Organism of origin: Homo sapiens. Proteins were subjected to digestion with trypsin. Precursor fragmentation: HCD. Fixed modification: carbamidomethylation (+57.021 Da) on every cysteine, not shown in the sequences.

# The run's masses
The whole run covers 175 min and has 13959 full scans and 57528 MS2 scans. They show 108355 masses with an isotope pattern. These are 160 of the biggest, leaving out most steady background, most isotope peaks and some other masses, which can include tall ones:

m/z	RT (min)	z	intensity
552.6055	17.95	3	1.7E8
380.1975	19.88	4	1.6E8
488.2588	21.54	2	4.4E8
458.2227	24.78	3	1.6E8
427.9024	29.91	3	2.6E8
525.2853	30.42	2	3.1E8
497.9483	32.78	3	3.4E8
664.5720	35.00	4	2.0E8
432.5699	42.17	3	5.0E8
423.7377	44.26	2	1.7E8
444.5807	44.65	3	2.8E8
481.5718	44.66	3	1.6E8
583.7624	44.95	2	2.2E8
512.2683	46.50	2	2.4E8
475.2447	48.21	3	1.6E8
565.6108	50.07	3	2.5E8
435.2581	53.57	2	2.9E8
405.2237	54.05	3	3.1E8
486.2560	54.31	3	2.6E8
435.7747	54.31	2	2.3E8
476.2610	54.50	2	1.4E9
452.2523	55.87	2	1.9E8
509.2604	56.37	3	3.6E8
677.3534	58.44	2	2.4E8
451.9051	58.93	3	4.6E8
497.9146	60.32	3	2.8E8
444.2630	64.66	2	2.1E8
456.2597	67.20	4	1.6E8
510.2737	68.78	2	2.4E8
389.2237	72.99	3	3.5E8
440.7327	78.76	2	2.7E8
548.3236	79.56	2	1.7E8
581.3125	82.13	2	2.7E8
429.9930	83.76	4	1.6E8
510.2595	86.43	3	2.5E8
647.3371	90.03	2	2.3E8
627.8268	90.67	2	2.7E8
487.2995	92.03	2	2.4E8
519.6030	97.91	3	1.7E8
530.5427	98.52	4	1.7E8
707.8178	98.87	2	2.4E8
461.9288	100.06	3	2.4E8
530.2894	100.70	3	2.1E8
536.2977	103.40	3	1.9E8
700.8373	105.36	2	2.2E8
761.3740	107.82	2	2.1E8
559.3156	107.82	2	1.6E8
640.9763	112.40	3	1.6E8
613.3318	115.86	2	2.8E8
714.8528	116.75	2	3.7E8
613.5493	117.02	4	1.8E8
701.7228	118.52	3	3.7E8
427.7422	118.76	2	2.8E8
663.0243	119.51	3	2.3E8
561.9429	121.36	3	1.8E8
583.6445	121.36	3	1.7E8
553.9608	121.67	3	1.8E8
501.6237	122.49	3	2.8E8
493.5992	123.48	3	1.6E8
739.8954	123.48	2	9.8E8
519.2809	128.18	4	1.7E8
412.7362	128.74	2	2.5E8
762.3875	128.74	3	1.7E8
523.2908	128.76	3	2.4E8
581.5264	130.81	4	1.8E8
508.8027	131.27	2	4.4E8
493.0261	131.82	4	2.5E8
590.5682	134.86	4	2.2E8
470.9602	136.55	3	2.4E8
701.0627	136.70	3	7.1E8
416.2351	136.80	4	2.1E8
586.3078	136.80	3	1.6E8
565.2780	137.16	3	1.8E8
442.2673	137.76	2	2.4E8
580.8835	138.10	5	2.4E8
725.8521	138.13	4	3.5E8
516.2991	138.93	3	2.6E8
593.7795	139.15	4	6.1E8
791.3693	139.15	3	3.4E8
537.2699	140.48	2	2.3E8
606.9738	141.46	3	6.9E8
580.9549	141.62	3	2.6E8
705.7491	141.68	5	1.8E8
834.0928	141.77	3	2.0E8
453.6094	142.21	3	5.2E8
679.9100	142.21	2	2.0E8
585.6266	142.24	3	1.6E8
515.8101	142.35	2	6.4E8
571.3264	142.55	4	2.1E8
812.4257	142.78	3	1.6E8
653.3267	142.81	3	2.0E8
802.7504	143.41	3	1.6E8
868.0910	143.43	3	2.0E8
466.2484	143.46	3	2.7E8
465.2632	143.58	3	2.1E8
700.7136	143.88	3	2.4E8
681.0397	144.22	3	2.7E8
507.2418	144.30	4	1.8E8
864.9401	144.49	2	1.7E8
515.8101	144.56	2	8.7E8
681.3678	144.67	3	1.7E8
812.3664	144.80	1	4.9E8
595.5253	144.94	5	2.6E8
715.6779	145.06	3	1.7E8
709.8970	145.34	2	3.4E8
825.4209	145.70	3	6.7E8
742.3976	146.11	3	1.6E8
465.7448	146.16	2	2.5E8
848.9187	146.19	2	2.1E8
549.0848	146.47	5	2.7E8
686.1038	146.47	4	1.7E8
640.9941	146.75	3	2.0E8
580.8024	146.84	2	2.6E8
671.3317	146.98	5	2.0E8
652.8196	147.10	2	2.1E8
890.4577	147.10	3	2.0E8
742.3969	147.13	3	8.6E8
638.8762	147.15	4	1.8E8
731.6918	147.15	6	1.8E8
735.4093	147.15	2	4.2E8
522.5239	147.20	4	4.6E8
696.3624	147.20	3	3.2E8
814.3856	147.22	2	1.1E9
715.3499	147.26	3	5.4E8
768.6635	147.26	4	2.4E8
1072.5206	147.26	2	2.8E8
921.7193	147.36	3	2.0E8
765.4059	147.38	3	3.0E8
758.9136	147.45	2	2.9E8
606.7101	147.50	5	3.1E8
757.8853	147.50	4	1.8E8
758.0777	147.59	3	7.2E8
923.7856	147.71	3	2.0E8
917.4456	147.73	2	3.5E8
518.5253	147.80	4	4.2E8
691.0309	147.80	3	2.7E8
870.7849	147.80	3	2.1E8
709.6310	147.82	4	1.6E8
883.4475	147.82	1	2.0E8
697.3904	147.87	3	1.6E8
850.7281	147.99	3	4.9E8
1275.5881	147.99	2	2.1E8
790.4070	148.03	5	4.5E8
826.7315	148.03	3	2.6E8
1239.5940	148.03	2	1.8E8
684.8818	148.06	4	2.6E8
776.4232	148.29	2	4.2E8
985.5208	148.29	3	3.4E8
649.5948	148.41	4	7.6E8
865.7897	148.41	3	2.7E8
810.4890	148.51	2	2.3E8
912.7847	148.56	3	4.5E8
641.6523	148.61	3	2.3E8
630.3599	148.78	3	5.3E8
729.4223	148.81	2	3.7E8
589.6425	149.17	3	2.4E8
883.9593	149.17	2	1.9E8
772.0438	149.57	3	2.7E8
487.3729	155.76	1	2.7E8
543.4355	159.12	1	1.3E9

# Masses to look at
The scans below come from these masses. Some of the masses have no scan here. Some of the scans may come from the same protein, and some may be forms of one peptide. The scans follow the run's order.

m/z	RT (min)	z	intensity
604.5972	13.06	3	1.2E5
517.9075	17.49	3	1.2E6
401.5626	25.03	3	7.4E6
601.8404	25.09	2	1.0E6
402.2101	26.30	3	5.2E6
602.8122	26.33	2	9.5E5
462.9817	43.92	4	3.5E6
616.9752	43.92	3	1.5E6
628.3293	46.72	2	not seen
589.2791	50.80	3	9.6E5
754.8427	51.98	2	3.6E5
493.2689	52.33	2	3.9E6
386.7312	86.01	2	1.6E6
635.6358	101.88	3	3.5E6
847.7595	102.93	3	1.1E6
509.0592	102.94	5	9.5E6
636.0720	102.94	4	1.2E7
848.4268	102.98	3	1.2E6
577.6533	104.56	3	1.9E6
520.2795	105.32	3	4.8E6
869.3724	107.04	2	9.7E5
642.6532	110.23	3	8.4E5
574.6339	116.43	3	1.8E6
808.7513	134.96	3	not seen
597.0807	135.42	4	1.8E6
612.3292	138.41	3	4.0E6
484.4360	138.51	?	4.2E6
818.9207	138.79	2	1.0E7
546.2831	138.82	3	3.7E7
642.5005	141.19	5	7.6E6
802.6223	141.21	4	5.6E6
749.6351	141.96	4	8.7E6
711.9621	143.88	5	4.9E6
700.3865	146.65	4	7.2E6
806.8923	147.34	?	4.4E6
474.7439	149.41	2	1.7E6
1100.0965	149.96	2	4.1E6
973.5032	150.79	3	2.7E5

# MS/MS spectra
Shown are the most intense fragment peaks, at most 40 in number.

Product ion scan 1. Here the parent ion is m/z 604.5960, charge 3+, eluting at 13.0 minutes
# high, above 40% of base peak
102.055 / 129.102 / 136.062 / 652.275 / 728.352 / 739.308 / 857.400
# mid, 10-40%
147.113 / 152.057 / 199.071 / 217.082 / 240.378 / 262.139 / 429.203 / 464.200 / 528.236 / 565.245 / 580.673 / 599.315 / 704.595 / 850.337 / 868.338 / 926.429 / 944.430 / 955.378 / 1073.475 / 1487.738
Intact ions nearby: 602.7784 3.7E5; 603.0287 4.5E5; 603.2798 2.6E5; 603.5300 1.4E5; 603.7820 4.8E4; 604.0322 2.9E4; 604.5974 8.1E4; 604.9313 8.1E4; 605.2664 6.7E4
Assignments:
m/z 147.113: y1
m/z 262.139: y2
m/z 464.200: y4
m/z 565.245: y5
m/z 652.275: y6
m/z 739.308: y7
m/z 955.378: y9
m/z 599.315: b5
m/z 728.352: b6
m/z 857.400: b7
m/z 429.203: b7++
m/z 944.430: b8
m/z 1073.475: b9
m/z 129.102: y1-H2O
m/z 850.337: y8-H2O
m/z 926.429: b8-H2O
m/z 528.236: b9-H2O++
m/z 199.071: ES-H2O internal
m/z 217.082: ES internal
m/z 102.055: imm. E
Best candidate: LAREEEESESSTSDDK
Confidence in the match: 0.99
Source protein: Transcription termination factor 4, mitochondrial (MTERF4, Q7Z6M4)

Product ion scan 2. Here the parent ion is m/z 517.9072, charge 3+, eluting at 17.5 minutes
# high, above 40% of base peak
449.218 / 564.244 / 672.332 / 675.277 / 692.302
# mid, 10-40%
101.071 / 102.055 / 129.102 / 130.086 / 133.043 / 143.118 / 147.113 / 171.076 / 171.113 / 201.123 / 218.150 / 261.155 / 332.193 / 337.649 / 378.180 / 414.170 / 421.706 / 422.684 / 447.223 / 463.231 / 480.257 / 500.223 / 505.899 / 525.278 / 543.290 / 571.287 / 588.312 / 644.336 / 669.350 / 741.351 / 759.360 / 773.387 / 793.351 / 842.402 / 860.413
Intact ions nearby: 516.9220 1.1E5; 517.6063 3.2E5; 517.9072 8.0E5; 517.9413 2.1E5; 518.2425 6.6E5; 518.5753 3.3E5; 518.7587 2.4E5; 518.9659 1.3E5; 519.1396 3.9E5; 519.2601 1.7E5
Assignments:
m/z 147.113: y1
m/z 218.150: y2
m/z 378.180: y3
m/z 449.218: y4
m/z 564.244: y5
m/z 692.302: y6
m/z 793.351: y7
m/z 543.290: b5
m/z 672.332: b6
m/z 759.360: b7
m/z 860.413: b8
m/z 129.102: y1-H2O
m/z 130.086: y1-NH3
m/z 675.277: y6-NH3
m/z 337.649: y6-H2O++
m/z 525.278: b5-H2O
m/z 741.351: b7-H2O
m/z 842.402: b8-H2O
m/z 421.706: b8-H2O++
m/z 201.123: a2
m/z 644.336: a6
m/z 101.071: imm. Q
m/z 102.055: imm. E
m/z 133.043: imm. C(cam)
Best candidate: DLRGTESTQDACAK
Confidence in the match: 0.99
Source protein: Ankyrin repeat and SAM domain-containing protein 1A (ANKS1A, Q92625)

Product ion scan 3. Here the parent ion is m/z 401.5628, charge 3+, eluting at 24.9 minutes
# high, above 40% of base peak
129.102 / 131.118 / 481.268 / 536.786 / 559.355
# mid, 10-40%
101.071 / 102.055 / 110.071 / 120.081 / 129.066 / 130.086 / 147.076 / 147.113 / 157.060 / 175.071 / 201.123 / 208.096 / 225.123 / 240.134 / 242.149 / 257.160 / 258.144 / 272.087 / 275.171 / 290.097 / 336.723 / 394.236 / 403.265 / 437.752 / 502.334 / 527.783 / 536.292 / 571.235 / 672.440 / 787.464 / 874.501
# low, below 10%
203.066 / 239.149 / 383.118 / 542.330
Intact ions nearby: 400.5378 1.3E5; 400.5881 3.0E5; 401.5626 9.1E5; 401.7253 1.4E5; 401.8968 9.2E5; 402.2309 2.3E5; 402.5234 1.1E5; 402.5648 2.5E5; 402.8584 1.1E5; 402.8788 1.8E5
Assignments:
m/z 147.113: y1
m/z 275.171: y2
m/z 403.265: y3
m/z 502.334: y4
m/z 559.355: y5
m/z 672.440: y6
m/z 336.723: y6++
m/z 787.464: y7
m/z 394.236: y7++
m/z 874.501: y8
m/z 437.752: y8++
m/z 481.268: y9++
m/z 242.149: b2
m/z 129.102: y1-H2O
m/z 130.086: y1-NH3
m/z 257.160: y2-H2O
m/z 258.144: y2-NH3
m/z 542.330: y5-NH3
m/z 536.292: y10-H2O++
m/z 536.786: y10-NH3++
m/z 225.123: b2-NH3
m/z 147.076: SS-CO internal
m/z 157.060: SS-H2O internal
m/z 175.071: SS internal
m/z 203.066: SD internal
m/z 272.087: SSD-H2O internal
m/z 290.097: SSD internal
m/z 101.071: imm. Q
Best candidate: LQSSDLGVKQK
Confidence in the match: 0.99
Source protein: Protein RUFY3 (RUFY3, Q7L099)

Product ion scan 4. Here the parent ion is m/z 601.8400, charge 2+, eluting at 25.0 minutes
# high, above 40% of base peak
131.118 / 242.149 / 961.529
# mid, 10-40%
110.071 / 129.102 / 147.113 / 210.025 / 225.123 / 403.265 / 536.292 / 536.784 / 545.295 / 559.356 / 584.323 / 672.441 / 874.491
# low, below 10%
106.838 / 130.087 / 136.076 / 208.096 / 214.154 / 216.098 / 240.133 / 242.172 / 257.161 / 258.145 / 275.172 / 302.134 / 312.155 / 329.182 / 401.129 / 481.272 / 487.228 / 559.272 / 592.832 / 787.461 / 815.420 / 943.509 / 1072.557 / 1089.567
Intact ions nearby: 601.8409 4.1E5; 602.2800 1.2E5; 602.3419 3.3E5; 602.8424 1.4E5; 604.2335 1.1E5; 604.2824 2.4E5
The same neutral mass as scan 3, in a different charge state and at about the same time. Recurring here: scan 3's y1, y2, y3, y5, y6, y7, y8 and y9++.
Assignments:
m/z 147.113: y1
m/z 275.172: y2
m/z 403.265: y3
m/z 559.356: y5
m/z 672.441: y6
m/z 787.461: y7
m/z 874.491: y8
m/z 961.529: y9
m/z 481.272: y9++
m/z 545.295: y10++
m/z 242.149: b2
m/z 329.182: b3
m/z 129.102: y1-H2O
m/z 130.087: y1-NH3
m/z 257.161: y2-H2O
m/z 258.145: y2-NH3
m/z 943.509: y9-H2O
m/z 1072.557: y10-NH3
m/z 536.292: y10-H2O++
m/z 536.784: y10-NH3++
m/z 225.123: b2-NH3
m/z 312.155: b3-NH3
m/z 214.154: a2
m/z 592.832: prec-H2O++
m/z 216.098: QS internal
Best candidate: LQSSDLGVKQK
Confidence in the match: 0.99
Source protein: Protein RUFY3 (RUFY3, Q7L099)

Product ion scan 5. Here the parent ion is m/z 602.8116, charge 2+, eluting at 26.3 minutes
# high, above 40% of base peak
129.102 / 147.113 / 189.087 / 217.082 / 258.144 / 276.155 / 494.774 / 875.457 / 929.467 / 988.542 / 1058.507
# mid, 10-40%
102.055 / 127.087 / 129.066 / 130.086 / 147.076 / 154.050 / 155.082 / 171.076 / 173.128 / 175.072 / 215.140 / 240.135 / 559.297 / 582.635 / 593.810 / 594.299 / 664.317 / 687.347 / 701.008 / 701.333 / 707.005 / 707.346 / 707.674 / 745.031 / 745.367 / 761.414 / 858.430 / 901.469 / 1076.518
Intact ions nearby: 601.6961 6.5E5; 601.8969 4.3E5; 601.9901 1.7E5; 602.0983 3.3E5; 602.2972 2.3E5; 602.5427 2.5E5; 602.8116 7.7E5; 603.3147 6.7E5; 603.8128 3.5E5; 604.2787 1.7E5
Assignments:
m/z 147.113: y1
m/z 276.155: y2
m/z 761.414: y6
m/z 875.457: y7
m/z 988.542: y8
m/z 494.774: y8++
m/z 559.297: y9++
m/z 217.082: b2
m/z 687.347: b6
m/z 929.467: b8
m/z 1058.507: b9
m/z 129.102: y1-H2O
m/z 130.086: y1-NH3
m/z 258.144: y2-H2O
m/z 858.430: y7-NH3
m/z 189.087: a2
m/z 901.469: a8
m/z 593.810: prec-H2O++
m/z 594.299: prec-NH3++
m/z 102.055: imm. E
Best candidate: SELNSRLEEK
Confidence in the match: 0.99
Source protein: Protein RUFY3 (RUFY3, Q7L099)

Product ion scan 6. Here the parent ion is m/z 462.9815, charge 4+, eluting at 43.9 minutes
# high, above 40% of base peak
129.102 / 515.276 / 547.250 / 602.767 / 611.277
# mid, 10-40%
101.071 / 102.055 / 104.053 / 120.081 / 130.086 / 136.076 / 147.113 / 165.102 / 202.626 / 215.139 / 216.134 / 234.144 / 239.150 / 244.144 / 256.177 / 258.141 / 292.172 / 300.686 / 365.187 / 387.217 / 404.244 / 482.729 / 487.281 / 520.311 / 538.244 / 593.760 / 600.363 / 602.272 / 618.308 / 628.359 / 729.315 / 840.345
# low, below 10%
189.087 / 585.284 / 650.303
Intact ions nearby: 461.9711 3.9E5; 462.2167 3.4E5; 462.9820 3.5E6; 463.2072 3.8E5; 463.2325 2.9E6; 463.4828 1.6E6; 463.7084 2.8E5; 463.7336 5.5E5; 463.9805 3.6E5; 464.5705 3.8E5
Assignments:
m/z 147.113: y1
m/z 234.144: y2
m/z 365.187: y3
m/z 482.729: y9++
m/z 547.250: y10++
m/z 611.277: y11++
m/z 256.177: b2
m/z 387.217: b3
m/z 515.276: b4
m/z 258.141: b4++
m/z 628.359: b5
m/z 129.102: y1-H2O
m/z 130.086: y1-NH3
m/z 216.134: y2-H2O
m/z 538.244: y10-H2O++
m/z 602.272: y11-H2O++
m/z 602.767: y11-NH3++
m/z 239.150: b2-NH3
m/z 120.081: b2-NH3++
m/z 487.281: a4
m/z 600.363: a5
m/z 101.071: imm. Q
m/z 102.055: imm. E
m/z 104.053: imm. M
Best candidate: VRMQLQEARGEGEMSK
Confidence in the match: 0.99
Source protein: Protein unc-13 homolog A (UNC13A, Q9UPW8)

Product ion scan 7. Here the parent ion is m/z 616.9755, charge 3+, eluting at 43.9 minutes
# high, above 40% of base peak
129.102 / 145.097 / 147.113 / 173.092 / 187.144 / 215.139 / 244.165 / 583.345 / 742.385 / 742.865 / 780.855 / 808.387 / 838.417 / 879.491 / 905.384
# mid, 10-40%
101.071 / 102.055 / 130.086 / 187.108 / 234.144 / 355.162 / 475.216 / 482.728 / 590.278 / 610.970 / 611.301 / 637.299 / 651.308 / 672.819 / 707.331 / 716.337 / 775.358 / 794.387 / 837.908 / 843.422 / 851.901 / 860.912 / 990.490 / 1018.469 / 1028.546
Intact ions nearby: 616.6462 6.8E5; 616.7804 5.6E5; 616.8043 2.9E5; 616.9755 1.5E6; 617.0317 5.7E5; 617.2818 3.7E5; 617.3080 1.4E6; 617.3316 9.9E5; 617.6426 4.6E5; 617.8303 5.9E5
Same neutral mass as scan 6, at another charge and at about the same time. The peaks in common include scan 6's y1, y2 and y9++.
Assignments:
m/z 147.113: y1
m/z 234.144: y2
m/z 482.728: y9++
m/z 742.865: b13++
m/z 808.387: b14++
m/z 851.901: b15++
m/z 129.102: y1-H2O
m/z 130.086: y1-NH3
m/z 610.970: prec-H2O+++
m/z 611.301: prec-NH3+++
m/z 101.071: imm. Q
m/z 102.055: imm. E
Best candidate: VRMQLQEARGEGEMSK
Confidence in the match: 0.90
Source protein: Protein unc-13 homolog A (UNC13A, Q9UPW8)

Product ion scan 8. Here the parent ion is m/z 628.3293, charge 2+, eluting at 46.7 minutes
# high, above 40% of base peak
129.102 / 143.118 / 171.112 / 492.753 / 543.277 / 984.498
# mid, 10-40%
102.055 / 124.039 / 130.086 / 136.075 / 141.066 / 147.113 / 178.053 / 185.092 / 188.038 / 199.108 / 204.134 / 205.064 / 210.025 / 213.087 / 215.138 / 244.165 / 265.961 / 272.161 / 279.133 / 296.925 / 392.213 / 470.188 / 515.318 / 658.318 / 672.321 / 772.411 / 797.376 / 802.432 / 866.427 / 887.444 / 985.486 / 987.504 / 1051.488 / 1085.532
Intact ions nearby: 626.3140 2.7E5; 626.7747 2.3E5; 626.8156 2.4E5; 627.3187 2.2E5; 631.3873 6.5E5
Assignments:
m/z 147.113: y1
m/z 204.134: y2
m/z 515.318: y5
m/z 887.444: y8
m/z 984.498: y9
m/z 492.753: y9++
m/z 543.277: y10++
m/z 171.112: b2
m/z 272.161: b3
m/z 129.102: y1-H2O
m/z 130.086: y1-NH3
m/z 143.118: a2
m/z 244.165: a3
m/z 185.092: PD-CO internal
m/z 199.108: TP internal
m/z 213.087: PD internal
m/z 215.138: TL internal
m/z 470.188: PDEQ internal
m/z 102.055: imm. E
Best candidate: AVTPDEQPTLGK
Confidence in the match: 0.99
Source protein: Ermin (ERMN, Q8TAM6)

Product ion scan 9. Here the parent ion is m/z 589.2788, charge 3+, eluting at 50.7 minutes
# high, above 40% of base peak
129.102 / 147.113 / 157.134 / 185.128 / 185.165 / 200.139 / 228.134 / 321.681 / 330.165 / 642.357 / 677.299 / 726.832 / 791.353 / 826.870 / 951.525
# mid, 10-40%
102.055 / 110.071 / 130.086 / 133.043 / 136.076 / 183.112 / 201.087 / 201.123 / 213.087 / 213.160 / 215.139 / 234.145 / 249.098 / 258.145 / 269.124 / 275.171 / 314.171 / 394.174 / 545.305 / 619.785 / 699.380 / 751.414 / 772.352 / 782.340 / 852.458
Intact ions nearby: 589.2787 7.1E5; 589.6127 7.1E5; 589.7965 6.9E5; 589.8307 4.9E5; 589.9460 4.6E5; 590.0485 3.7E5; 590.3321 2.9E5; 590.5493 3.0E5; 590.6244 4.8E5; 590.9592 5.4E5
Assignments:
m/z 147.113: y1
m/z 234.145: y2
m/z 394.174: y3
m/z 619.785: y10++
m/z 677.299: y11++
m/z 726.832: y12++
m/z 791.353: y13++
m/z 826.870: y14++
m/z 185.128: b2
m/z 314.171: b3
m/z 129.102: y1-H2O
m/z 130.086: y1-NH3
m/z 157.134: a2
m/z 200.139: NI-CO internal
m/z 201.087: AE internal
m/z 228.134: NI internal
m/z 102.055: imm. E
m/z 133.043: imm. C(cam)
Best candidate: IAEVDCTAERNICSK
Confidence in the match: 0.99
Source protein: Thioredoxin domain-containing protein 5 (TXNDC5, Q8NBS9)

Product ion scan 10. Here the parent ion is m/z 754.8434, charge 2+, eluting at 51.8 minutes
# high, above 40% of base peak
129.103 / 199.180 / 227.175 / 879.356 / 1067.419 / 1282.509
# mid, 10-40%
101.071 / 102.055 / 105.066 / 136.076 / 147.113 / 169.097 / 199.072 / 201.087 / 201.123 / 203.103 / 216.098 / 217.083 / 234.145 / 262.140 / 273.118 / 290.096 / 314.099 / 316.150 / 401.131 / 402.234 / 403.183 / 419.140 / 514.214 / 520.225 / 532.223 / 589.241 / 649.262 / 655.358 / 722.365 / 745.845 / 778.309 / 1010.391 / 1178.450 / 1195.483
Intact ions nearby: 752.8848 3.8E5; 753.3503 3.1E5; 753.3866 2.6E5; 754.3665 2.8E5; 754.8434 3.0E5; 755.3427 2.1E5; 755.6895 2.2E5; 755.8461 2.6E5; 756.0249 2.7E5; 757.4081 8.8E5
Assignments:
m/z 147.113: y1
m/z 262.140: y2
m/z 520.225: y4
m/z 649.262: y5
m/z 778.309: y6
m/z 879.356: y7
m/z 1010.391: y8
m/z 1067.419: y9
m/z 1195.483: y10
m/z 1282.509: y11
m/z 227.175: b2
m/z 129.103: y1-H2O
m/z 1178.450: y10-NH3
m/z 589.241: y10-H2O++
m/z 199.180: a2
m/z 201.123: LS internal
m/z 216.098: SQ internal
m/z 273.118: SQG internal
m/z 101.071: imm. Q
m/z 102.055: imm. E
Best candidate: LLSQGMTEEEEDK
Confidence in the match: 0.99
Source protein: Phosphoinositide 3-kinase regulatory subunit 4 (PIK3R4, Q99570)

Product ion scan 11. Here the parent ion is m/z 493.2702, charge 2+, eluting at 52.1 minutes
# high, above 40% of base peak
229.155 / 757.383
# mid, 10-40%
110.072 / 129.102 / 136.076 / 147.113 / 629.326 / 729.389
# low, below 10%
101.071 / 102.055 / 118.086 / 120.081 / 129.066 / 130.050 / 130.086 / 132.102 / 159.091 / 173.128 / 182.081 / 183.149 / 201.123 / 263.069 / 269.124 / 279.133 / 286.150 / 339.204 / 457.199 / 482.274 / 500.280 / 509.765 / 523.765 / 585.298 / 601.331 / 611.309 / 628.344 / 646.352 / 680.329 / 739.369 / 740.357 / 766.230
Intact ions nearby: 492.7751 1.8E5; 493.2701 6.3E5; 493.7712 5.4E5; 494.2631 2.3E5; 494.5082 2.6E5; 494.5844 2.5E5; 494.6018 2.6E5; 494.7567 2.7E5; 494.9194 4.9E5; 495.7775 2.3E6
Assignments:
m/z 132.102: y1
m/z 229.155: y2
m/z 286.150: b2
m/z 500.280: b4
m/z 629.326: b5
m/z 757.383: b6
m/z 339.204: y3-H2O
m/z 269.124: b2-NH3
m/z 482.274: b4-H2O
m/z 611.309: b5-H2O
m/z 739.369: b6-H2O
m/z 740.357: b6-NH3
m/z 102.055: a1
m/z 601.331: a5
m/z 729.389: a6
m/z 101.071: imm. Q
Best candidate: ERITEQPL
Confidence in the match: 0.99
Source protein: Ermin (ERMN, Q8TAM6)

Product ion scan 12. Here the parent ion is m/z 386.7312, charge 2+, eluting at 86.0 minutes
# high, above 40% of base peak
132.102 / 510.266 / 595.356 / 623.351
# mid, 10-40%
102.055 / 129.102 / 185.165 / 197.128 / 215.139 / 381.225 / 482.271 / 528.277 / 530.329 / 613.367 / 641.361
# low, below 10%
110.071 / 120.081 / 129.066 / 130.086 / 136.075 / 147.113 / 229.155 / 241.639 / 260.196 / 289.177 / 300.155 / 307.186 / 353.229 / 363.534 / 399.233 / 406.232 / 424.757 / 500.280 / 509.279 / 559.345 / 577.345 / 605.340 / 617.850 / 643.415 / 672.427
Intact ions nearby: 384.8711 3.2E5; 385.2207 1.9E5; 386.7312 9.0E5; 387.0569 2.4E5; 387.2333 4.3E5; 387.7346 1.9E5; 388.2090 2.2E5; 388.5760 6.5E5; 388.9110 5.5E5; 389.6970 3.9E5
Assignments: none
Best candidate: unidentified

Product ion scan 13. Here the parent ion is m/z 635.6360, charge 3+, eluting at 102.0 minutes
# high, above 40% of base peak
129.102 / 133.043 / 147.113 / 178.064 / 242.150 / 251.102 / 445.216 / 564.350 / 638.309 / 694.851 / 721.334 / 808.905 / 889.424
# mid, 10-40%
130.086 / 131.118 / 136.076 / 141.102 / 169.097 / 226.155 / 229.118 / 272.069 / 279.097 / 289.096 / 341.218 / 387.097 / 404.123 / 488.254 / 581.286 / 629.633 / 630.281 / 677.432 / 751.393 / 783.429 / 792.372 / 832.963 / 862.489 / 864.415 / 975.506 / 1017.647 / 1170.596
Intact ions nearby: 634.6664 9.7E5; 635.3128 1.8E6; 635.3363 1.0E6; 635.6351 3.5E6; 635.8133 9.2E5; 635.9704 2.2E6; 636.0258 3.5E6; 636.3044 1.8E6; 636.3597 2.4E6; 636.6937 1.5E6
Assignments:
m/z 147.113: y1
m/z 975.506: y8
m/z 488.254: y8++
m/z 581.286: y10++
m/z 638.309: y11++
m/z 694.851: y12++
m/z 751.393: y13++
m/z 808.905: y14++
m/z 289.096: b2
m/z 404.123: b3
m/z 129.102: y1-H2O
m/z 130.086: y1-NH3
m/z 864.415: y15-NH3++
m/z 272.069: b2-NH3
m/z 387.097: b3-NH3
m/z 133.043: a1
m/z 629.633: prec-H2O+++
m/z 341.218: LLN internal
Best candidate: CQDLLNADCLQRAAEK
Confidence in the match: 0.90
Source protein: Protein unc-13 homolog A (UNC13A, Q9UPW8) (or a close relative)

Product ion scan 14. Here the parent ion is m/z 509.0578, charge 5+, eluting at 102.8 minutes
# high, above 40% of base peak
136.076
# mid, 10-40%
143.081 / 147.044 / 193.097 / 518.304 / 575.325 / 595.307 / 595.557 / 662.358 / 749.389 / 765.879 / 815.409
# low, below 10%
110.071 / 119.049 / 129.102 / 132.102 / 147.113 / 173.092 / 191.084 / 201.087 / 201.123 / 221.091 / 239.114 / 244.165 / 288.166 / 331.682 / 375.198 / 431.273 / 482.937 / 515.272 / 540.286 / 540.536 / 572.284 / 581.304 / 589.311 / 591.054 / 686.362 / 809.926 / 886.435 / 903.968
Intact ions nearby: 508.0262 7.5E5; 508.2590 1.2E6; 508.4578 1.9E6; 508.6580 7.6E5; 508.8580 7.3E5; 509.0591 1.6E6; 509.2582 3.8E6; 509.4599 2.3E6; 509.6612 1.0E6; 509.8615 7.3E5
Assignments:
m/z 147.113: y1
m/z 431.273: y4
m/z 518.304: y5
m/z 575.325: y6
m/z 288.166: y6++
m/z 662.358: y7
m/z 331.682: y7++
m/z 749.389: y8
m/z 375.198: y8++
m/z 482.937: y14+++
m/z 809.926: y16++
m/z 540.286: y16+++
m/z 903.968: y18++
m/z 686.362: y20+++
m/z 221.091: b2
m/z 129.102: y1-H2O
m/z 193.097: a2
m/z 201.123: LS internal
m/z 239.114: TH internal
m/z 110.071: imm. H
m/z 136.076: imm. Y
Best candidate: YGYTHLSTGDLLRSEVSSGSARGK
Confidence in the match: 0.90
Source protein: Adenylate kinase isoenzyme 1 (AK1, P00568)

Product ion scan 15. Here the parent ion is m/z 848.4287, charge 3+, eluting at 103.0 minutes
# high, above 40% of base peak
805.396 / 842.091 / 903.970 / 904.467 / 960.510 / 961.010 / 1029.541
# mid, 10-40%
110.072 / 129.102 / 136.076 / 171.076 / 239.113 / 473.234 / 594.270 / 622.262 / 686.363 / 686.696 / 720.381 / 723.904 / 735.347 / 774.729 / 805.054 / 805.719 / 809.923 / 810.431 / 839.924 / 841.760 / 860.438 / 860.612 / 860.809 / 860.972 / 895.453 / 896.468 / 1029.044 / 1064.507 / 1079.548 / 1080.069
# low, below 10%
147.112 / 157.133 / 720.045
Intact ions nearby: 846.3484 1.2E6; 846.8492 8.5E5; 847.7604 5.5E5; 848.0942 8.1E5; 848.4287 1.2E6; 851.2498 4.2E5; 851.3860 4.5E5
Assignments:
m/z 147.112: y1
m/z 723.904: y14++
m/z 809.923: y16++
m/z 903.970: y18++
m/z 960.510: y19++
m/z 1029.044: y20++
m/z 720.045: y21+++
m/z 622.262: b5
m/z 735.347: b6
m/z 129.102: y1-H2O
m/z 895.453: y18-NH3++
m/z 594.270: a5
m/z 841.760: prec-H2O+++
m/z 842.091: prec-NH3+++
m/z 239.113: TH internal
m/z 110.072: imm. H
m/z 136.076: imm. Y
m/z 720.381: y21+++ M+1
m/z 810.431: y16++ M+1
m/z 904.467: y18++ M+1
m/z 961.010: y19++ M+1
m/z 1029.541: y20++ M+1
Best candidate: YGYTHLSTGDLLRSEVSSGSARGK selected as M+2
Confidence in the match: 0.90
Source protein: Adenylate kinase isoenzyme 1 (AK1, P00568)

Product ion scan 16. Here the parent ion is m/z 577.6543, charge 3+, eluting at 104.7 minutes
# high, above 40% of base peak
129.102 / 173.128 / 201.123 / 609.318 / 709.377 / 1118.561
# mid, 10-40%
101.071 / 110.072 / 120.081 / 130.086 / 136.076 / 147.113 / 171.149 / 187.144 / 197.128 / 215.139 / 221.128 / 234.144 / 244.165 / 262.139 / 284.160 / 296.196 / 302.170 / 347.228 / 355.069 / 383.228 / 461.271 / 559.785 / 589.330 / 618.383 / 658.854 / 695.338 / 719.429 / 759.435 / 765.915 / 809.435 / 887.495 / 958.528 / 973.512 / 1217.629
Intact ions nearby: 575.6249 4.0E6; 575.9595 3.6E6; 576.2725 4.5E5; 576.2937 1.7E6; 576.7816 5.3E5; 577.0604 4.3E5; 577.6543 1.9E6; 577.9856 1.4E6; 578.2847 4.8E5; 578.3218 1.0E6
Assignments:
m/z 147.113: y1
m/z 262.139: y2
m/z 461.271: y4
m/z 589.330: y5
m/z 759.435: y7
m/z 887.495: y8
m/z 958.528: y9
m/z 1118.561: y10
m/z 559.785: y10++
m/z 1217.629: y11
m/z 609.318: y11++
m/z 658.854: y12++
m/z 709.377: y13++
m/z 765.915: y14++
m/z 809.435: y15++
m/z 201.123: b2
m/z 129.102: y1-H2O
m/z 130.086: y1-NH3
m/z 296.196: b3-H2O
m/z 173.128: a2
m/z 187.144: IT-CO internal
m/z 197.128: IT-H2O internal
m/z 215.139: IT internal
m/z 284.160: SIT-H2O internal
m/z 302.170: SIT internal
m/z 101.071: imm. Q
Best candidate: ISITVVCAQGLQAKDK
Confidence in the match: 0.99
Source protein: Protein unc-13 homolog A (UNC13A, Q9UPW8)

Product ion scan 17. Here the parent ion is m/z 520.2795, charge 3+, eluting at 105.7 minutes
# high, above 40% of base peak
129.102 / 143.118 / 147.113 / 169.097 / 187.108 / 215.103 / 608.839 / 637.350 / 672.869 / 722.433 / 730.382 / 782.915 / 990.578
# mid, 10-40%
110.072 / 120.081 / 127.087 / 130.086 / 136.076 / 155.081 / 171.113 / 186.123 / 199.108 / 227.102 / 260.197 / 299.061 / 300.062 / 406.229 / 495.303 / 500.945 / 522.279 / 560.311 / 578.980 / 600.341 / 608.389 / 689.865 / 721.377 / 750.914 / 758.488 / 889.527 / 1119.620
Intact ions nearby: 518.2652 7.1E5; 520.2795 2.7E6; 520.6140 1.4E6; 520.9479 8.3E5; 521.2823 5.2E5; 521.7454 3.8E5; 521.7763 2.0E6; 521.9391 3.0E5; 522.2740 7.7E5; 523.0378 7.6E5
Assignments:
m/z 147.113: y1
m/z 260.197: y2
m/z 758.488: y6
m/z 889.527: y7
m/z 990.578: y8
m/z 1119.620: y9
m/z 560.311: y9++
m/z 608.839: y10++
m/z 637.350: y11++
m/z 672.869: y12++
m/z 730.382: y13++
m/z 215.103: b2
m/z 129.102: y1-H2O
m/z 130.086: y1-NH3
m/z 721.377: y13-H2O++
m/z 187.108: a2
m/z 127.087: GP-CO internal
m/z 155.081: GP internal
m/z 199.108: PE-CO internal
m/z 227.102: PE internal
Best candidate: VDAGPETMTQRLLK
Confidence in the match: 0.99
Source protein: Adenylate kinase isoenzyme 1 (AK1, P00568)

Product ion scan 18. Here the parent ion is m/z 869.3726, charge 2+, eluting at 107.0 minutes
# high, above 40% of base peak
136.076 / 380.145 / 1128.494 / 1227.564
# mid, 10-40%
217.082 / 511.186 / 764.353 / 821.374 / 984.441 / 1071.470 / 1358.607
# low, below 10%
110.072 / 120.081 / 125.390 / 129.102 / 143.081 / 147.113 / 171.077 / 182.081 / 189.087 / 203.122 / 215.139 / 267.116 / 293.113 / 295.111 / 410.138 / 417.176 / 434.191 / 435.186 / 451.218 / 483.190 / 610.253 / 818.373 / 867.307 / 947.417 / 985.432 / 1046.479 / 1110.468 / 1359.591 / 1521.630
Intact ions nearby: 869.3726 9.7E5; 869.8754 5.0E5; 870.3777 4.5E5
Assignments:
m/z 182.081: y1
m/z 764.353: y6
m/z 821.374: y7
m/z 984.441: y8
m/z 1071.470: y9
m/z 1128.494: y10
m/z 1358.607: y12
m/z 217.082: b2
m/z 380.145: b3
m/z 511.186: b4
m/z 610.253: b5
m/z 293.113: y2-H2O
m/z 189.087: a2
m/z 483.190: a4
m/z 267.116: YM-CO internal
m/z 295.111: YM internal
m/z 410.138: DYM internal
m/z 136.076: imm. Y
Best candidate: TDYMVGSYGPRAEEY
Confidence in the match: 0.99
Source protein: Rho GDP-dissociation inhibitor 1 (ARHGDIA, P52565)

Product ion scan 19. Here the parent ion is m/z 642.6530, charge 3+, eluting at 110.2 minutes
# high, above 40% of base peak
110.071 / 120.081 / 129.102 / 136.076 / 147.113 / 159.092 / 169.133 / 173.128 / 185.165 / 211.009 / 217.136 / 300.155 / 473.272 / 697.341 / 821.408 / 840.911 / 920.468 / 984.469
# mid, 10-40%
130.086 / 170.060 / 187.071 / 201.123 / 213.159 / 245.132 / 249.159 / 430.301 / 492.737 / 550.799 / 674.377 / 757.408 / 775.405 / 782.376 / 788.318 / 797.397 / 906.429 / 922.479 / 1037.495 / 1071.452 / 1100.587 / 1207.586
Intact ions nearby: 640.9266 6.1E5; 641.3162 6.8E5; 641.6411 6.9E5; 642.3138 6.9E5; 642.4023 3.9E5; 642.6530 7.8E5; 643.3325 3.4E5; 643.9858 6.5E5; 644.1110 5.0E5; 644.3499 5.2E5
Assignments:
m/z 147.113: y1
m/z 775.405: y6
m/z 922.479: y7
m/z 1037.495: y8
m/z 1207.586: y10
m/z 697.341: y12++
m/z 797.397: y14++
m/z 840.911: y15++
m/z 906.429: y16++
m/z 245.132: b2
m/z 129.102: y1-H2O
m/z 130.086: y1-NH3
m/z 757.408: y6-H2O
m/z 217.136: a2
m/z 300.155: IGE internal
m/z 120.081: imm. F
Best candidate: IMSSIGEGIDFSQERQK selected as M+1
Confidence in the match: 0.99
Source protein: Ankyrin repeat and SAM domain-containing protein 1A (ANKS1A, Q92625)

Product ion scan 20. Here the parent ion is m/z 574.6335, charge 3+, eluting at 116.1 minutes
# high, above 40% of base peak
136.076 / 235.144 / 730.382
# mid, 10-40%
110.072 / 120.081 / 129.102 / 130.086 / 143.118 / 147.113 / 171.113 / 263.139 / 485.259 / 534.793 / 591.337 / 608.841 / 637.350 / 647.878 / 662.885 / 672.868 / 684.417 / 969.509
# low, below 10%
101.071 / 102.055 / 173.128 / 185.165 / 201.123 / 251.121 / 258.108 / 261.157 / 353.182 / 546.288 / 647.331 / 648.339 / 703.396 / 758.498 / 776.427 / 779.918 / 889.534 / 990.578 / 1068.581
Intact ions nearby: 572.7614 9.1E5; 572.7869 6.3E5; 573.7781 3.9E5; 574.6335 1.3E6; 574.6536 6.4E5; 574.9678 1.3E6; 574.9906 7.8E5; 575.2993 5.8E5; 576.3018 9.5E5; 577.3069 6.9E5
Against scan 17, the neutral mass is about 163.06 Da heavier. Recurring here: scan 17's y1, y7, y8, y10++, y11++, y12++ and y13++.
Assignments:
m/z 147.113: y1
m/z 889.534: y7
m/z 990.578: y8
m/z 608.841: y10++
m/z 637.350: y11++
m/z 672.868: y12++
m/z 730.382: y13++
m/z 779.918: y14++
m/z 263.139: b2
m/z 129.102: y1-H2O
m/z 130.086: y1-NH3
m/z 235.144: a2
m/z 101.071: imm. Q
m/z 102.055: imm. E
m/z 136.076: imm. Y
Best candidate: YVDAGPETMTQRLLK
Confidence in the match: 0.99
Source protein: Adenylate kinase isoenzyme 1 (AK1, P00568)

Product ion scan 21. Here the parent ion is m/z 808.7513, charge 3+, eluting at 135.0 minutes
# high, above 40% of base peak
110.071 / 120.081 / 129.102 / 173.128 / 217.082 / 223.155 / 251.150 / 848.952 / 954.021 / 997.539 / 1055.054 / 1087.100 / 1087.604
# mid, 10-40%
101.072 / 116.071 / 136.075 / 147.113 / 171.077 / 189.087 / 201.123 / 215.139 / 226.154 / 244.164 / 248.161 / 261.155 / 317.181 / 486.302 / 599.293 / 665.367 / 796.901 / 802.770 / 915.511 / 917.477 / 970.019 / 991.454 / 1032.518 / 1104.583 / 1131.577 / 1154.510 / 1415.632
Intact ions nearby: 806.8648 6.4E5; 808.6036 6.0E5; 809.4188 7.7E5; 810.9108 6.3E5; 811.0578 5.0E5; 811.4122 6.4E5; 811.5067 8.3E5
Assignments:
m/z 147.113: y1
m/z 248.161: y2
m/z 915.511: y9
m/z 848.952: y15++
m/z 954.021: y17++
m/z 997.539: y18++
m/z 1055.054: y19++
m/z 1104.583: y20++
m/z 217.082: b2
m/z 1032.518: b19++
m/z 129.102: y1-H2O
m/z 116.071: y2-NH3++
m/z 189.087: a2
m/z 173.128: SL-CO internal
m/z 201.123: SL internal
m/z 215.139: LT internal
m/z 110.071: imm. H
m/z 136.075: imm. Y
Best candidate: TDVDSPLPHYRVEPSLEGALTK
Confidence in the match: 0.90
Source protein: Ermin (ERMN, Q8TAM6)

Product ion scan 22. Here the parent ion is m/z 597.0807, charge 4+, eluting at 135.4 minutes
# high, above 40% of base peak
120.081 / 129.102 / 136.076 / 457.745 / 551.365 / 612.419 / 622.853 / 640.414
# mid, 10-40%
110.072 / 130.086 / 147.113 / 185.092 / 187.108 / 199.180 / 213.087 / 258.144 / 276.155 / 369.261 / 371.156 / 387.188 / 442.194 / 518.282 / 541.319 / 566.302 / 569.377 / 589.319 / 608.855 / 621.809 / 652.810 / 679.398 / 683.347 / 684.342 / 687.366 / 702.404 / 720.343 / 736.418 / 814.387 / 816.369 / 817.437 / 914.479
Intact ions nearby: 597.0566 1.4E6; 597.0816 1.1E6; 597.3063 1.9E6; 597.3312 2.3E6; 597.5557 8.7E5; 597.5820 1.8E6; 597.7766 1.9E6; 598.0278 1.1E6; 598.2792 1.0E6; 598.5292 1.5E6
Assignments:
m/z 147.113: y1
m/z 276.155: y2
m/z 518.282: y4
m/z 589.319: y5
m/z 702.404: y6
m/z 817.437: y7
m/z 914.479: y8
m/z 457.745: y8++
m/z 541.319: b9++
m/z 622.853: b10++
m/z 679.398: b11++
m/z 736.418: b12++
m/z 129.102: y1-H2O
m/z 130.086: y1-NH3
m/z 258.144: y2-H2O
m/z 387.188: y3-H2O
m/z 199.180: a2
m/z 185.092: PD-CO internal
m/z 213.087: PD internal
m/z 136.076: imm. Y
Best candidate: ILKEQERLAYINPDLALEEK
Confidence in the match: 0.99
Source protein: Stress-induced-phosphoprotein 1 (STIP1, P31948)

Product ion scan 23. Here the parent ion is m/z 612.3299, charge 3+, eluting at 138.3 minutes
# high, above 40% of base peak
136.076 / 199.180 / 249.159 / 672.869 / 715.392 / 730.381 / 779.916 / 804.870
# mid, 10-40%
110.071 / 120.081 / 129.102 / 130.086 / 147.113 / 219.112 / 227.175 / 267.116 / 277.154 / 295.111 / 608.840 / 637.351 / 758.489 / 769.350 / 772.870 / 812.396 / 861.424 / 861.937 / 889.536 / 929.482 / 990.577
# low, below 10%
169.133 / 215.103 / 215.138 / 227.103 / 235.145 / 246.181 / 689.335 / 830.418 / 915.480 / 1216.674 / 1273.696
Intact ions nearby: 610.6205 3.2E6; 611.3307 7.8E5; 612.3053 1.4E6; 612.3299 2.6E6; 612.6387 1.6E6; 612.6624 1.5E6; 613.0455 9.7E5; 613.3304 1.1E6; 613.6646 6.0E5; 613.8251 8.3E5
Compared with scan 20, this peptide measures about 113.09 Da heavier. Recurring here: that scan's y1, y7, y8, y10++, y11++, y12++, y13++ and y14++.
Assignments:
m/z 147.113: y1
m/z 758.489: y6
m/z 889.536: y7
m/z 990.577: y8
m/z 1216.674: y10
m/z 608.840: y10++
m/z 1273.696: y11
m/z 637.351: y11++
m/z 672.869: y12++
m/z 730.381: y13++
m/z 779.916: y14++
m/z 277.154: b2
m/z 129.102: y1-H2O
m/z 130.086: y1-NH3
m/z 249.159: a2
m/z 199.180: LL-CO internal
m/z 215.103: VD internal
m/z 227.103: PE internal
m/z 227.175: LL internal
m/z 136.076: imm. Y
Best candidate: LYVDAGPETMTQRLLK
Confidence in the match: 0.99
Source protein: Adenylate kinase isoenzyme 1 (AK1, P00568)

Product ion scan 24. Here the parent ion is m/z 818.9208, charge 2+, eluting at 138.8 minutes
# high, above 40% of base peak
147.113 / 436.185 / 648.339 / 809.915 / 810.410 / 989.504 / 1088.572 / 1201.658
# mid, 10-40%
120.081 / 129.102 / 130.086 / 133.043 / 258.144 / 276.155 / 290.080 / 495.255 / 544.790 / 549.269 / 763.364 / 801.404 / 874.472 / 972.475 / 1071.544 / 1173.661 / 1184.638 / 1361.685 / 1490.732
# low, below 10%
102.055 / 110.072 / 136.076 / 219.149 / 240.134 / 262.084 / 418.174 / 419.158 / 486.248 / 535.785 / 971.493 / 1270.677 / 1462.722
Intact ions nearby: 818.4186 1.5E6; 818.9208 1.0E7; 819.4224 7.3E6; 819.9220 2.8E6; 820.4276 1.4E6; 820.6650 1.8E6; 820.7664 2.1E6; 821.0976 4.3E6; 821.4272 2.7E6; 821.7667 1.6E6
Assignments:
m/z 147.113: y1
m/z 276.155: y2
m/z 436.185: y3
m/z 549.269: y4
m/z 648.339: y5
m/z 763.364: y6
m/z 874.472: b7
m/z 989.504: b8
m/z 495.255: b8++
m/z 1088.572: b9
m/z 544.790: b9++
m/z 1201.658: b10
m/z 1361.685: b11
m/z 1490.732: b12
m/z 129.102: y1-H2O
m/z 130.086: y1-NH3
m/z 258.144: y2-H2O
m/z 418.174: y3-H2O
m/z 419.158: y3-NH3
m/z 971.493: b8-H2O
m/z 972.475: b8-NH3
m/z 486.248: b8-H2O++
m/z 1071.544: b9-NH3
m/z 535.785: b9-H2O++
m/z 1184.638: b10-NH3
m/z 1173.661: a10
m/z 809.915: prec-H2O++
m/z 810.410: prec-NH3++
m/z 262.084: CE-CO internal
m/z 290.080: CE internal
m/z 102.055: imm. E
m/z 120.081: imm. F
m/z 133.043: imm. C(cam)
Best candidate: QTFERLVDVICEK
Confidence in the match: 0.99
Source protein: Ras-related protein Rab-3A (RAB3A, P20336)

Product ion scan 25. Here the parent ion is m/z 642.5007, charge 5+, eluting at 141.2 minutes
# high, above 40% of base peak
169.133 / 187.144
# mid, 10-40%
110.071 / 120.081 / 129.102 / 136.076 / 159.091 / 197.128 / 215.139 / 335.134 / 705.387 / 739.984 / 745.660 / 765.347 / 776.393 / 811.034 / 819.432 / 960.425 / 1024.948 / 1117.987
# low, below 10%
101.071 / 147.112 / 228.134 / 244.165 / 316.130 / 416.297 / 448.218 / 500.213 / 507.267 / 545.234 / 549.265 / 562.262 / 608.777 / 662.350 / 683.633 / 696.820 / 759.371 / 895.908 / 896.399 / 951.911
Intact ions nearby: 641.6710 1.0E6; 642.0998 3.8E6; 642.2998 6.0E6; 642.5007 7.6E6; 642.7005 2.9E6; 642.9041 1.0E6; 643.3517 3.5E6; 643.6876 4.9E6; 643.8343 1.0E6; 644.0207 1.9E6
Assignments:
m/z 147.112: y1
m/z 416.297: y3
m/z 705.387: y6
m/z 819.432: y7
m/z 696.820: y11++
m/z 765.347: y12++
m/z 895.908: y14++
m/z 960.425: y15++
m/z 1024.948: y16++
m/z 683.633: y16+++
m/z 1117.987: y17++
m/z 745.660: y17+++
m/z 811.034: y19+++
m/z 215.139: b2
m/z 549.265: b5
m/z 662.350: b6
m/z 776.393: b7
m/z 129.102: y1-H2O
m/z 951.911: y15-NH3++
m/z 197.128: b2-H2O
m/z 759.371: b7-NH3
m/z 187.144: a2
m/z 228.134: NL internal
m/z 316.130: WE internal
m/z 335.134: YGN internal
m/z 448.218: IYGN internal
m/z 110.071: imm. H
m/z 120.081: imm. F
m/z 136.076: imm. Y
m/z 159.091: imm. W
Best candidate: TIYGNLNPVWEENFHFECHNSSDRIK selected as M+2
Confidence in the match: 0.99
Source protein: Protein unc-13 homolog A (UNC13A, Q9UPW8)

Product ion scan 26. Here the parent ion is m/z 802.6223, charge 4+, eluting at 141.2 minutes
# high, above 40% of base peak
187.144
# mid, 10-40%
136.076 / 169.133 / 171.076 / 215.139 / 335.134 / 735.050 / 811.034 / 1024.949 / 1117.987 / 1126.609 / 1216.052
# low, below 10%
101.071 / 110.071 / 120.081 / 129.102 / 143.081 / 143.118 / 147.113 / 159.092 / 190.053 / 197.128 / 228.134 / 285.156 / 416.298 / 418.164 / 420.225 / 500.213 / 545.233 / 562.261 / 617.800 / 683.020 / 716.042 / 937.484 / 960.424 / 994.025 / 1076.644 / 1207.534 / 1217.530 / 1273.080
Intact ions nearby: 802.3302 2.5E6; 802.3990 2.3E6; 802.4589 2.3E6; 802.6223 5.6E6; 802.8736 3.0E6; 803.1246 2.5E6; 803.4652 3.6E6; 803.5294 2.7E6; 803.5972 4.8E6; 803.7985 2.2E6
Assignments:
m/z 147.113: y1
m/z 416.298: y3
m/z 960.424: y15++
m/z 1024.949: y16++
m/z 1117.987: y17++
m/z 1216.052: y19++
m/z 811.034: y19+++
m/z 1273.080: y20++
m/z 215.139: b2
m/z 129.102: y1-H2O
m/z 1207.534: y19-NH3++
m/z 197.128: b2-H2O
m/z 187.144: a2
m/z 228.134: NL internal
m/z 285.156: GNL internal
m/z 335.134: YGN internal
m/z 110.071: imm. H
m/z 120.081: imm. F
m/z 136.076: imm. Y
m/z 159.092: imm. W
Best candidate: TIYGNLNPVWEENFHFECHNSSDRIK selected as M+1
Confidence in the match: 0.80
Alternative assignments: TIYGN(deam)LNPVWEENFHFECHNSSDRIK 0.10
Either deamidation, or the instrument picked a heavier isotope.
Source protein: Protein unc-13 homolog A (UNC13A, Q9UPW8)

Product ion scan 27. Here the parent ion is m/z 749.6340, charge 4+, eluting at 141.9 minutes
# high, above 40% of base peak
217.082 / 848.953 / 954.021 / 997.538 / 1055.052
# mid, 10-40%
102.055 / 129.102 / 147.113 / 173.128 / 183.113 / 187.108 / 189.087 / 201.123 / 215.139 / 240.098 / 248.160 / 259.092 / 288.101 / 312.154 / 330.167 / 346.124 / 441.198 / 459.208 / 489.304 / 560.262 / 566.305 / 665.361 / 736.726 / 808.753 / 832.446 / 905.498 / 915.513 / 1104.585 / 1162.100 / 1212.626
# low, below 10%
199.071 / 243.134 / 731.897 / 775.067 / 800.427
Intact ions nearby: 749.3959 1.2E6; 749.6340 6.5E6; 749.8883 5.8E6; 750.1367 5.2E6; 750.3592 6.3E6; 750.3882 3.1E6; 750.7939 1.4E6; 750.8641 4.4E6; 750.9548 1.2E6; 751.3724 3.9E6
Relative to scan 21, this peptide measures about 571.27 Da heavier. Recurring here: that scan's y1, y2, y9, y15++, y17++, y18++, y19++ and y20++.
Assignments:
m/z 147.113: y1
m/z 248.160: y2
m/z 489.304: y5
m/z 915.513: y9
m/z 731.897: y13++
m/z 800.427: y14++
m/z 848.953: y15++
m/z 566.305: y15+++
m/z 905.498: y16++
m/z 954.021: y17++
m/z 997.538: y18++
m/z 665.361: y18+++
m/z 1055.052: y19++
m/z 1104.585: y20++
m/z 736.726: y20+++
m/z 1162.100: y21++
m/z 775.067: y21+++
m/z 1212.626: y22++
m/z 808.753: y22+++
m/z 201.123: b2
m/z 330.167: b3
m/z 459.208: b4
m/z 129.102: y1-H2O
m/z 183.113: b2-H2O
m/z 312.154: b3-H2O
m/z 441.198: b4-H2O
m/z 173.128: a2
m/z 189.087: SE-CO internal
m/z 199.071: SE-H2O internal
m/z 215.139: LT internal
m/z 217.082: SE internal
m/z 243.134: EL internal
m/z 259.092: EE internal
m/z 346.124: SEE internal
m/z 102.055: imm. E
Best candidate: ISEELTDVDSPLPHYRVEPSLEGALTK
Confidence in the match: 0.99
Source protein: Ermin (ERMN, Q8TAM6)

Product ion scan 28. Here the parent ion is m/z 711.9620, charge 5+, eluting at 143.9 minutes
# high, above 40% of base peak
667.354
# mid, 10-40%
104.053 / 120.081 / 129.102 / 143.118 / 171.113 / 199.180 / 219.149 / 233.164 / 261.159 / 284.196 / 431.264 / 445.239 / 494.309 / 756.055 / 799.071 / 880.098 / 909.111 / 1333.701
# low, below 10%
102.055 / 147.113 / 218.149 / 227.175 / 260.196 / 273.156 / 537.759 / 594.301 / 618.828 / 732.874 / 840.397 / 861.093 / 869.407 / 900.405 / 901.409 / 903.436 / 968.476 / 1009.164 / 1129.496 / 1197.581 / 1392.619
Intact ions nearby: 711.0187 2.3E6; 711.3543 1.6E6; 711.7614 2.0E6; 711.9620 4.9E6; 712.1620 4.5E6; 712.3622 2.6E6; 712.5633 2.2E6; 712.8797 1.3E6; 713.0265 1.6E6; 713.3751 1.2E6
Assignments:
m/z 147.113: y1
m/z 260.196: y2
m/z 494.309: y4
m/z 618.828: y11++
m/z 1333.701: y12
m/z 667.354: y12++
m/z 445.239: y12+++
m/z 732.874: y13++
m/z 756.055: y21+++
m/z 799.071: y22+++
m/z 861.093: y24+++
m/z 880.098: y25+++
m/z 909.111: y26+++
m/z 1009.164: y30+++
m/z 171.113: b2
m/z 284.196: b3
m/z 431.264: b4
m/z 129.102: y1-H2O
m/z 143.118: a2
m/z 199.180: IL-CO internal
m/z 227.175: IL internal
m/z 233.164: LF-CO internal
m/z 261.159: LF internal
m/z 102.055: imm. E
m/z 104.053: imm. M
m/z 120.081: imm. F
Best candidate: GILFVGSGVSGGEEGARYGPSLMPGGNKEAWPHIK selected as M+1
Confidence in the match: 0.90
Source protein: 6-phosphogluconate dehydrogenase, decarboxylating (PGD, P52209)

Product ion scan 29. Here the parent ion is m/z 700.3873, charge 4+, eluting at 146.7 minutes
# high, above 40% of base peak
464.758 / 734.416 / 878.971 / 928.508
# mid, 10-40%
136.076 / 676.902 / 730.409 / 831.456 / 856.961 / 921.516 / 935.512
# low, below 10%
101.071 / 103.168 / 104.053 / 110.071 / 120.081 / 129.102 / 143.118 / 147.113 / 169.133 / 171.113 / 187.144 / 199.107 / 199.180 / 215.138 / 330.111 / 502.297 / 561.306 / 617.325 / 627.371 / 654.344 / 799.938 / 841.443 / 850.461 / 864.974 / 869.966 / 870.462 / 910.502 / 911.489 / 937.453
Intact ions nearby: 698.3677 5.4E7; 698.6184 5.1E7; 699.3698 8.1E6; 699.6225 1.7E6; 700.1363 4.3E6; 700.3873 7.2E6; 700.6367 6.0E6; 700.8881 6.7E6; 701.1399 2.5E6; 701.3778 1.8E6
Assignments:
m/z 147.113: y1
m/z 502.297: y4
m/z 617.325: y5
m/z 730.409: y6
m/z 831.456: y7
m/z 928.508: y8
m/z 464.758: y8++
m/z 627.371: b11++
m/z 676.902: b12++
m/z 734.416: b13++
m/z 799.938: b14++
m/z 850.461: b15++
m/z 878.971: b16++
m/z 935.512: b17++
m/z 129.102: y1-H2O
m/z 910.502: y8-H2O
m/z 911.489: y8-NH3
m/z 869.966: b16-H2O++
m/z 870.462: b16-NH3++
m/z 143.118: LG-CO internal
m/z 171.113: LG internal
m/z 187.144: TL-CO internal
m/z 199.107: PT internal
m/z 215.138: TL internal
m/z 654.344: PTLDNL internal
m/z 101.071: imm. Q
m/z 104.053: imm. M
Best candidate: RLGVEQLRLSTVDMTGIPTLDNLQK selected as M+1
Confidence in the match: 0.99
Source protein: Phosphatidylglycerophosphatase and protein-tyrosine phosphatase 1 (PTPMT1, Q8WUK0)

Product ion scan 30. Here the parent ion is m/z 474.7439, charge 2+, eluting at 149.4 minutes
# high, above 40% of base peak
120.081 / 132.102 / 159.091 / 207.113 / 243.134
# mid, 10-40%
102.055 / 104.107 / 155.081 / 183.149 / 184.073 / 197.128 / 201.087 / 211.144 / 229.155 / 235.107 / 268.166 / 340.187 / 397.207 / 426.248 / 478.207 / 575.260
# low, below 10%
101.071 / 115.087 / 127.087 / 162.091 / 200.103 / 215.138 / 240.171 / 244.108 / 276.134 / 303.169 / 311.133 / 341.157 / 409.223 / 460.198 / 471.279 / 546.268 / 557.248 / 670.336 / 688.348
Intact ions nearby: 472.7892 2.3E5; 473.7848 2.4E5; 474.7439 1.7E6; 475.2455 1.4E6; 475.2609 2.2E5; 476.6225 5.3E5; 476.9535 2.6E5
Assignments:
m/z 132.102: y1
m/z 471.279: y4
m/z 235.107: b2
m/z 478.207: b4
m/z 575.260: b5
m/z 688.348: b6
m/z 243.134: y2-H2O
m/z 460.198: b4-H2O
m/z 557.248: b5-H2O
m/z 670.336: b6-H2O
m/z 207.113: a2
m/z 127.087: GP-CO internal
m/z 155.081: GP internal
m/z 183.149: PL-CO internal
m/z 211.144: PL internal
m/z 244.108: WG internal
m/z 268.166: GPL internal
m/z 340.187: PLE internal
m/z 341.157: WGP internal
m/z 397.207: GPLE internal
m/z 102.055: imm. E
m/z 120.081: imm. F
m/z 159.091: imm. W
Best candidate: SFWGPLEL
Confidence in the match: 0.98
Source protein: Protein RUFY3 (RUFY3, Q7L099)

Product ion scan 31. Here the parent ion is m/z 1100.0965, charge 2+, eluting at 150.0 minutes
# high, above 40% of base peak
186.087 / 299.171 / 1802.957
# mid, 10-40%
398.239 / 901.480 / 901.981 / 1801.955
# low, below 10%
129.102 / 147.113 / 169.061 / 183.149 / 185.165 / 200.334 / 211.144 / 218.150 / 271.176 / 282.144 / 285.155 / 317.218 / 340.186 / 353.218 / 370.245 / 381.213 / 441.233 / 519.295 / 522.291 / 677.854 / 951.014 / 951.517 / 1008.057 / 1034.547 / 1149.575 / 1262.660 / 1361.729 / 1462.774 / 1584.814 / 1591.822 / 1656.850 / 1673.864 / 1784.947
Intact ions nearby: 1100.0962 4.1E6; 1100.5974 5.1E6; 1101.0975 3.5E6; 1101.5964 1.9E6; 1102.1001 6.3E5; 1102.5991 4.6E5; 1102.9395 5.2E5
Assignments:
m/z 147.113: y1
m/z 218.150: y2
m/z 317.218: y3
m/z 519.295: y5
m/z 1034.547: y9
m/z 1149.575: y10
m/z 1262.660: y11
m/z 1361.729: y12
m/z 1462.774: y13
m/z 1591.822: y14
m/z 1801.955: y16
m/z 901.480: y16++
m/z 951.014: y17++
m/z 186.087: b2
m/z 299.171: b3
m/z 398.239: b4
m/z 129.102: y1-H2O
m/z 169.061: b2-NH3
m/z 282.144: b3-NH3
m/z 381.213: b4-NH3
m/z 271.176: a3
m/z 370.245: a4
m/z 183.149: PL-CO internal
m/z 211.144: PL internal
m/z 340.186: PLE internal
m/z 441.233: PLET internal
m/z 901.981: y16++ M+1
m/z 951.517: y17++ M+1
m/z 1802.957: y16 M+1
Best candidate: GQLVPLETVLDMLRDAMVAK
Confidence in the match: 0.99
Source protein: Adenylate kinase isoenzyme 1 (AK1, P00568)

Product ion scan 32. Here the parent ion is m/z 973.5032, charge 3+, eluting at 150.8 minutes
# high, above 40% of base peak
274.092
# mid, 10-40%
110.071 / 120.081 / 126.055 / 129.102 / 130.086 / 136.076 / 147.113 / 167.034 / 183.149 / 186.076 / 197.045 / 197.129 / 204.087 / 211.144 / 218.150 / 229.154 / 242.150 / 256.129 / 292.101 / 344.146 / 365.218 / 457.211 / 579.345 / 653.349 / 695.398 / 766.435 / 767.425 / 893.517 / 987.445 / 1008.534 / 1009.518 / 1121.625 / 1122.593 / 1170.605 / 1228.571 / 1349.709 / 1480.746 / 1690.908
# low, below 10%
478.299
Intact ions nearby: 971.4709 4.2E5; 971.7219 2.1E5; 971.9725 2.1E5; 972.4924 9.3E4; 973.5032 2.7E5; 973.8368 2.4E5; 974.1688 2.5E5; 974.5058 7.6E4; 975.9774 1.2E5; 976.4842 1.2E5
Assignments:
m/z 147.113: y1
m/z 218.150: y2
m/z 365.218: y3
m/z 478.299: y4
m/z 579.345: y5
m/z 893.517: y8
m/z 1008.534: y9
m/z 1121.625: y10
m/z 1349.709: y12
m/z 1480.746: y13
m/z 1690.908: y15
m/z 987.445: b10
m/z 1228.571: b12
m/z 129.102: y1-H2O
m/z 130.086: y1-NH3
m/z 256.129: b3-H2O
m/z 457.211: PIMD internal
m/z 120.081: imm. F
Best candidate: SSVAQDADNVLQPIMDLLDSNLTLFAK
Confidence in the match: 0.90
Source protein: Protein unc-13 homolog A (UNC13A, Q9UPW8)

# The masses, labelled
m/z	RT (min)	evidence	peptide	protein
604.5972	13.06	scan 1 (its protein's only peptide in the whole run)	LAREEEESESSTSDDK	MTERF4 (rests on one peptide)
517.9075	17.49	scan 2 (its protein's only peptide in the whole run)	DLRGTESTQDACAK	ANKS1A (rests on one peptide)
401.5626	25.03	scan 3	LQSSDLGVKQK	RUFY3
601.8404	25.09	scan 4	LQSSDLGVKQK	RUFY3
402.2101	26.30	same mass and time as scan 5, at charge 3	SELNSRLEEK	RUFY3
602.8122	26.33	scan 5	SELNSRLEEK	RUFY3
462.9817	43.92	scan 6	VRMQLQEARGEGEMSK	UNC13A
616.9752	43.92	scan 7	VRMQLQEARGEGEMSK	UNC13A
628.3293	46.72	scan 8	AVTPDEQPTLGK	ERMN
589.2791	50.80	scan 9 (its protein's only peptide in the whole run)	IAEVDCTAERNICSK	TXNDC5 (rests on one peptide)
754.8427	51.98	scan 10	LLSQGMTEEEEDK	PIK3R4
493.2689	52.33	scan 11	ERITEQPL	ERMN
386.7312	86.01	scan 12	unknown	-
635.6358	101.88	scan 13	CQDLLNADCLQRAAEK	UNC13A (or a close relative)
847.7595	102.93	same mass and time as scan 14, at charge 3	YGYTHLSTGDLLRSEVSSGSARGK	AK1
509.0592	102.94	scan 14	YGYTHLSTGDLLRSEVSSGSARGK	AK1
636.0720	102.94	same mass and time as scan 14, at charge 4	YGYTHLSTGDLLRSEVSSGSARGK	AK1
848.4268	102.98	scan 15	YGYTHLSTGDLLRSEVSSGSARGK selected as M+2	AK1
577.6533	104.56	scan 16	ISITVVCAQGLQAKDK	UNC13A
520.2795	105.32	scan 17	VDAGPETMTQRLLK	AK1
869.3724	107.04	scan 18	TDYMVGSYGPRAEEY	ARHGDIA
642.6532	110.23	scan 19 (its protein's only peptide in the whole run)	IMSSIGEGIDFSQERQK selected as M+1	ANKS1A (rests on one peptide)
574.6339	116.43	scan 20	YVDAGPETMTQRLLK	AK1
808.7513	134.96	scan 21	TDVDSPLPHYRVEPSLEGALTK	ERMN
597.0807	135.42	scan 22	ILKEQERLAYINPDLALEEK	STIP1
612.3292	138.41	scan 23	LYVDAGPETMTQRLLK	AK1
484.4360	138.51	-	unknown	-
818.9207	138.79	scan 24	QTFERLVDVICEK	RAB3A
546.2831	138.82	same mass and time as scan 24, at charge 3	QTFERLVDVICEK	RAB3A
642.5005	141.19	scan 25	TIYGNLNPVWEENFHFECHNSSDRIK selected as M+2	UNC13A
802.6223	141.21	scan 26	TIYGNLNPVWEENFHFECHNSSDRIK selected as M+1 (uncertain)	UNC13A
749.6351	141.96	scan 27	ISEELTDVDSPLPHYRVEPSLEGALTK	ERMN
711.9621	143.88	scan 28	GILFVGSGVSGGEEGARYGPSLMPGGNKEAWPHIK selected as M+1	PGD
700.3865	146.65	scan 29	RLGVEQLRLSTVDMTGIPTLDNLQK selected as M+1	PTPMT1
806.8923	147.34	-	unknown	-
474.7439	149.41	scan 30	SFWGPLEL	RUFY3
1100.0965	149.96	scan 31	GQLVPLETVLDMLRDAMVAK	AK1
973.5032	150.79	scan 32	SSVAQDADNVLQPIMDLLDSNLTLFAK	UNC13A

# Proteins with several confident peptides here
- Scans 2 and 19: 2 peptides of Ankyrin repeat and SAM domain-containing protein 1A (ANKS1A, Q92625). These scans cover residues 674-690 and 954-967 of its 1134 residues.
- Scans 3, 4, 5 and 30: 3 peptides of Protein RUFY3 (RUFY3, Q7L099). These scans cover residues 128-135 and 412-432 of its 469 residues.
- Scans 6, 7, 13, 16, 25, 26 and 32: 5 peptides of Protein unc-13 homolog A (UNC13A, Q9UPW8). These scans cover residues 458-473, 595-610, 678-693, 714-739 and 1338-1364 of its 1703 residues. 1 of the peptides could also come from a close relative.
- Scans 8, 11, 21 and 27: 4 peptides of Ermin (ERMN, Q8TAM6). These scans cover residues 29-55, 132-139 and 235-246 of its 284 residues.
- Scans 14, 15, 17, 20, 23 and 31: 5 peptides of Adenylate kinase isoenzyme 1 (AK1, P00568). These scans cover residues 32-55, 64-83 and 116-131 of its 194 residues.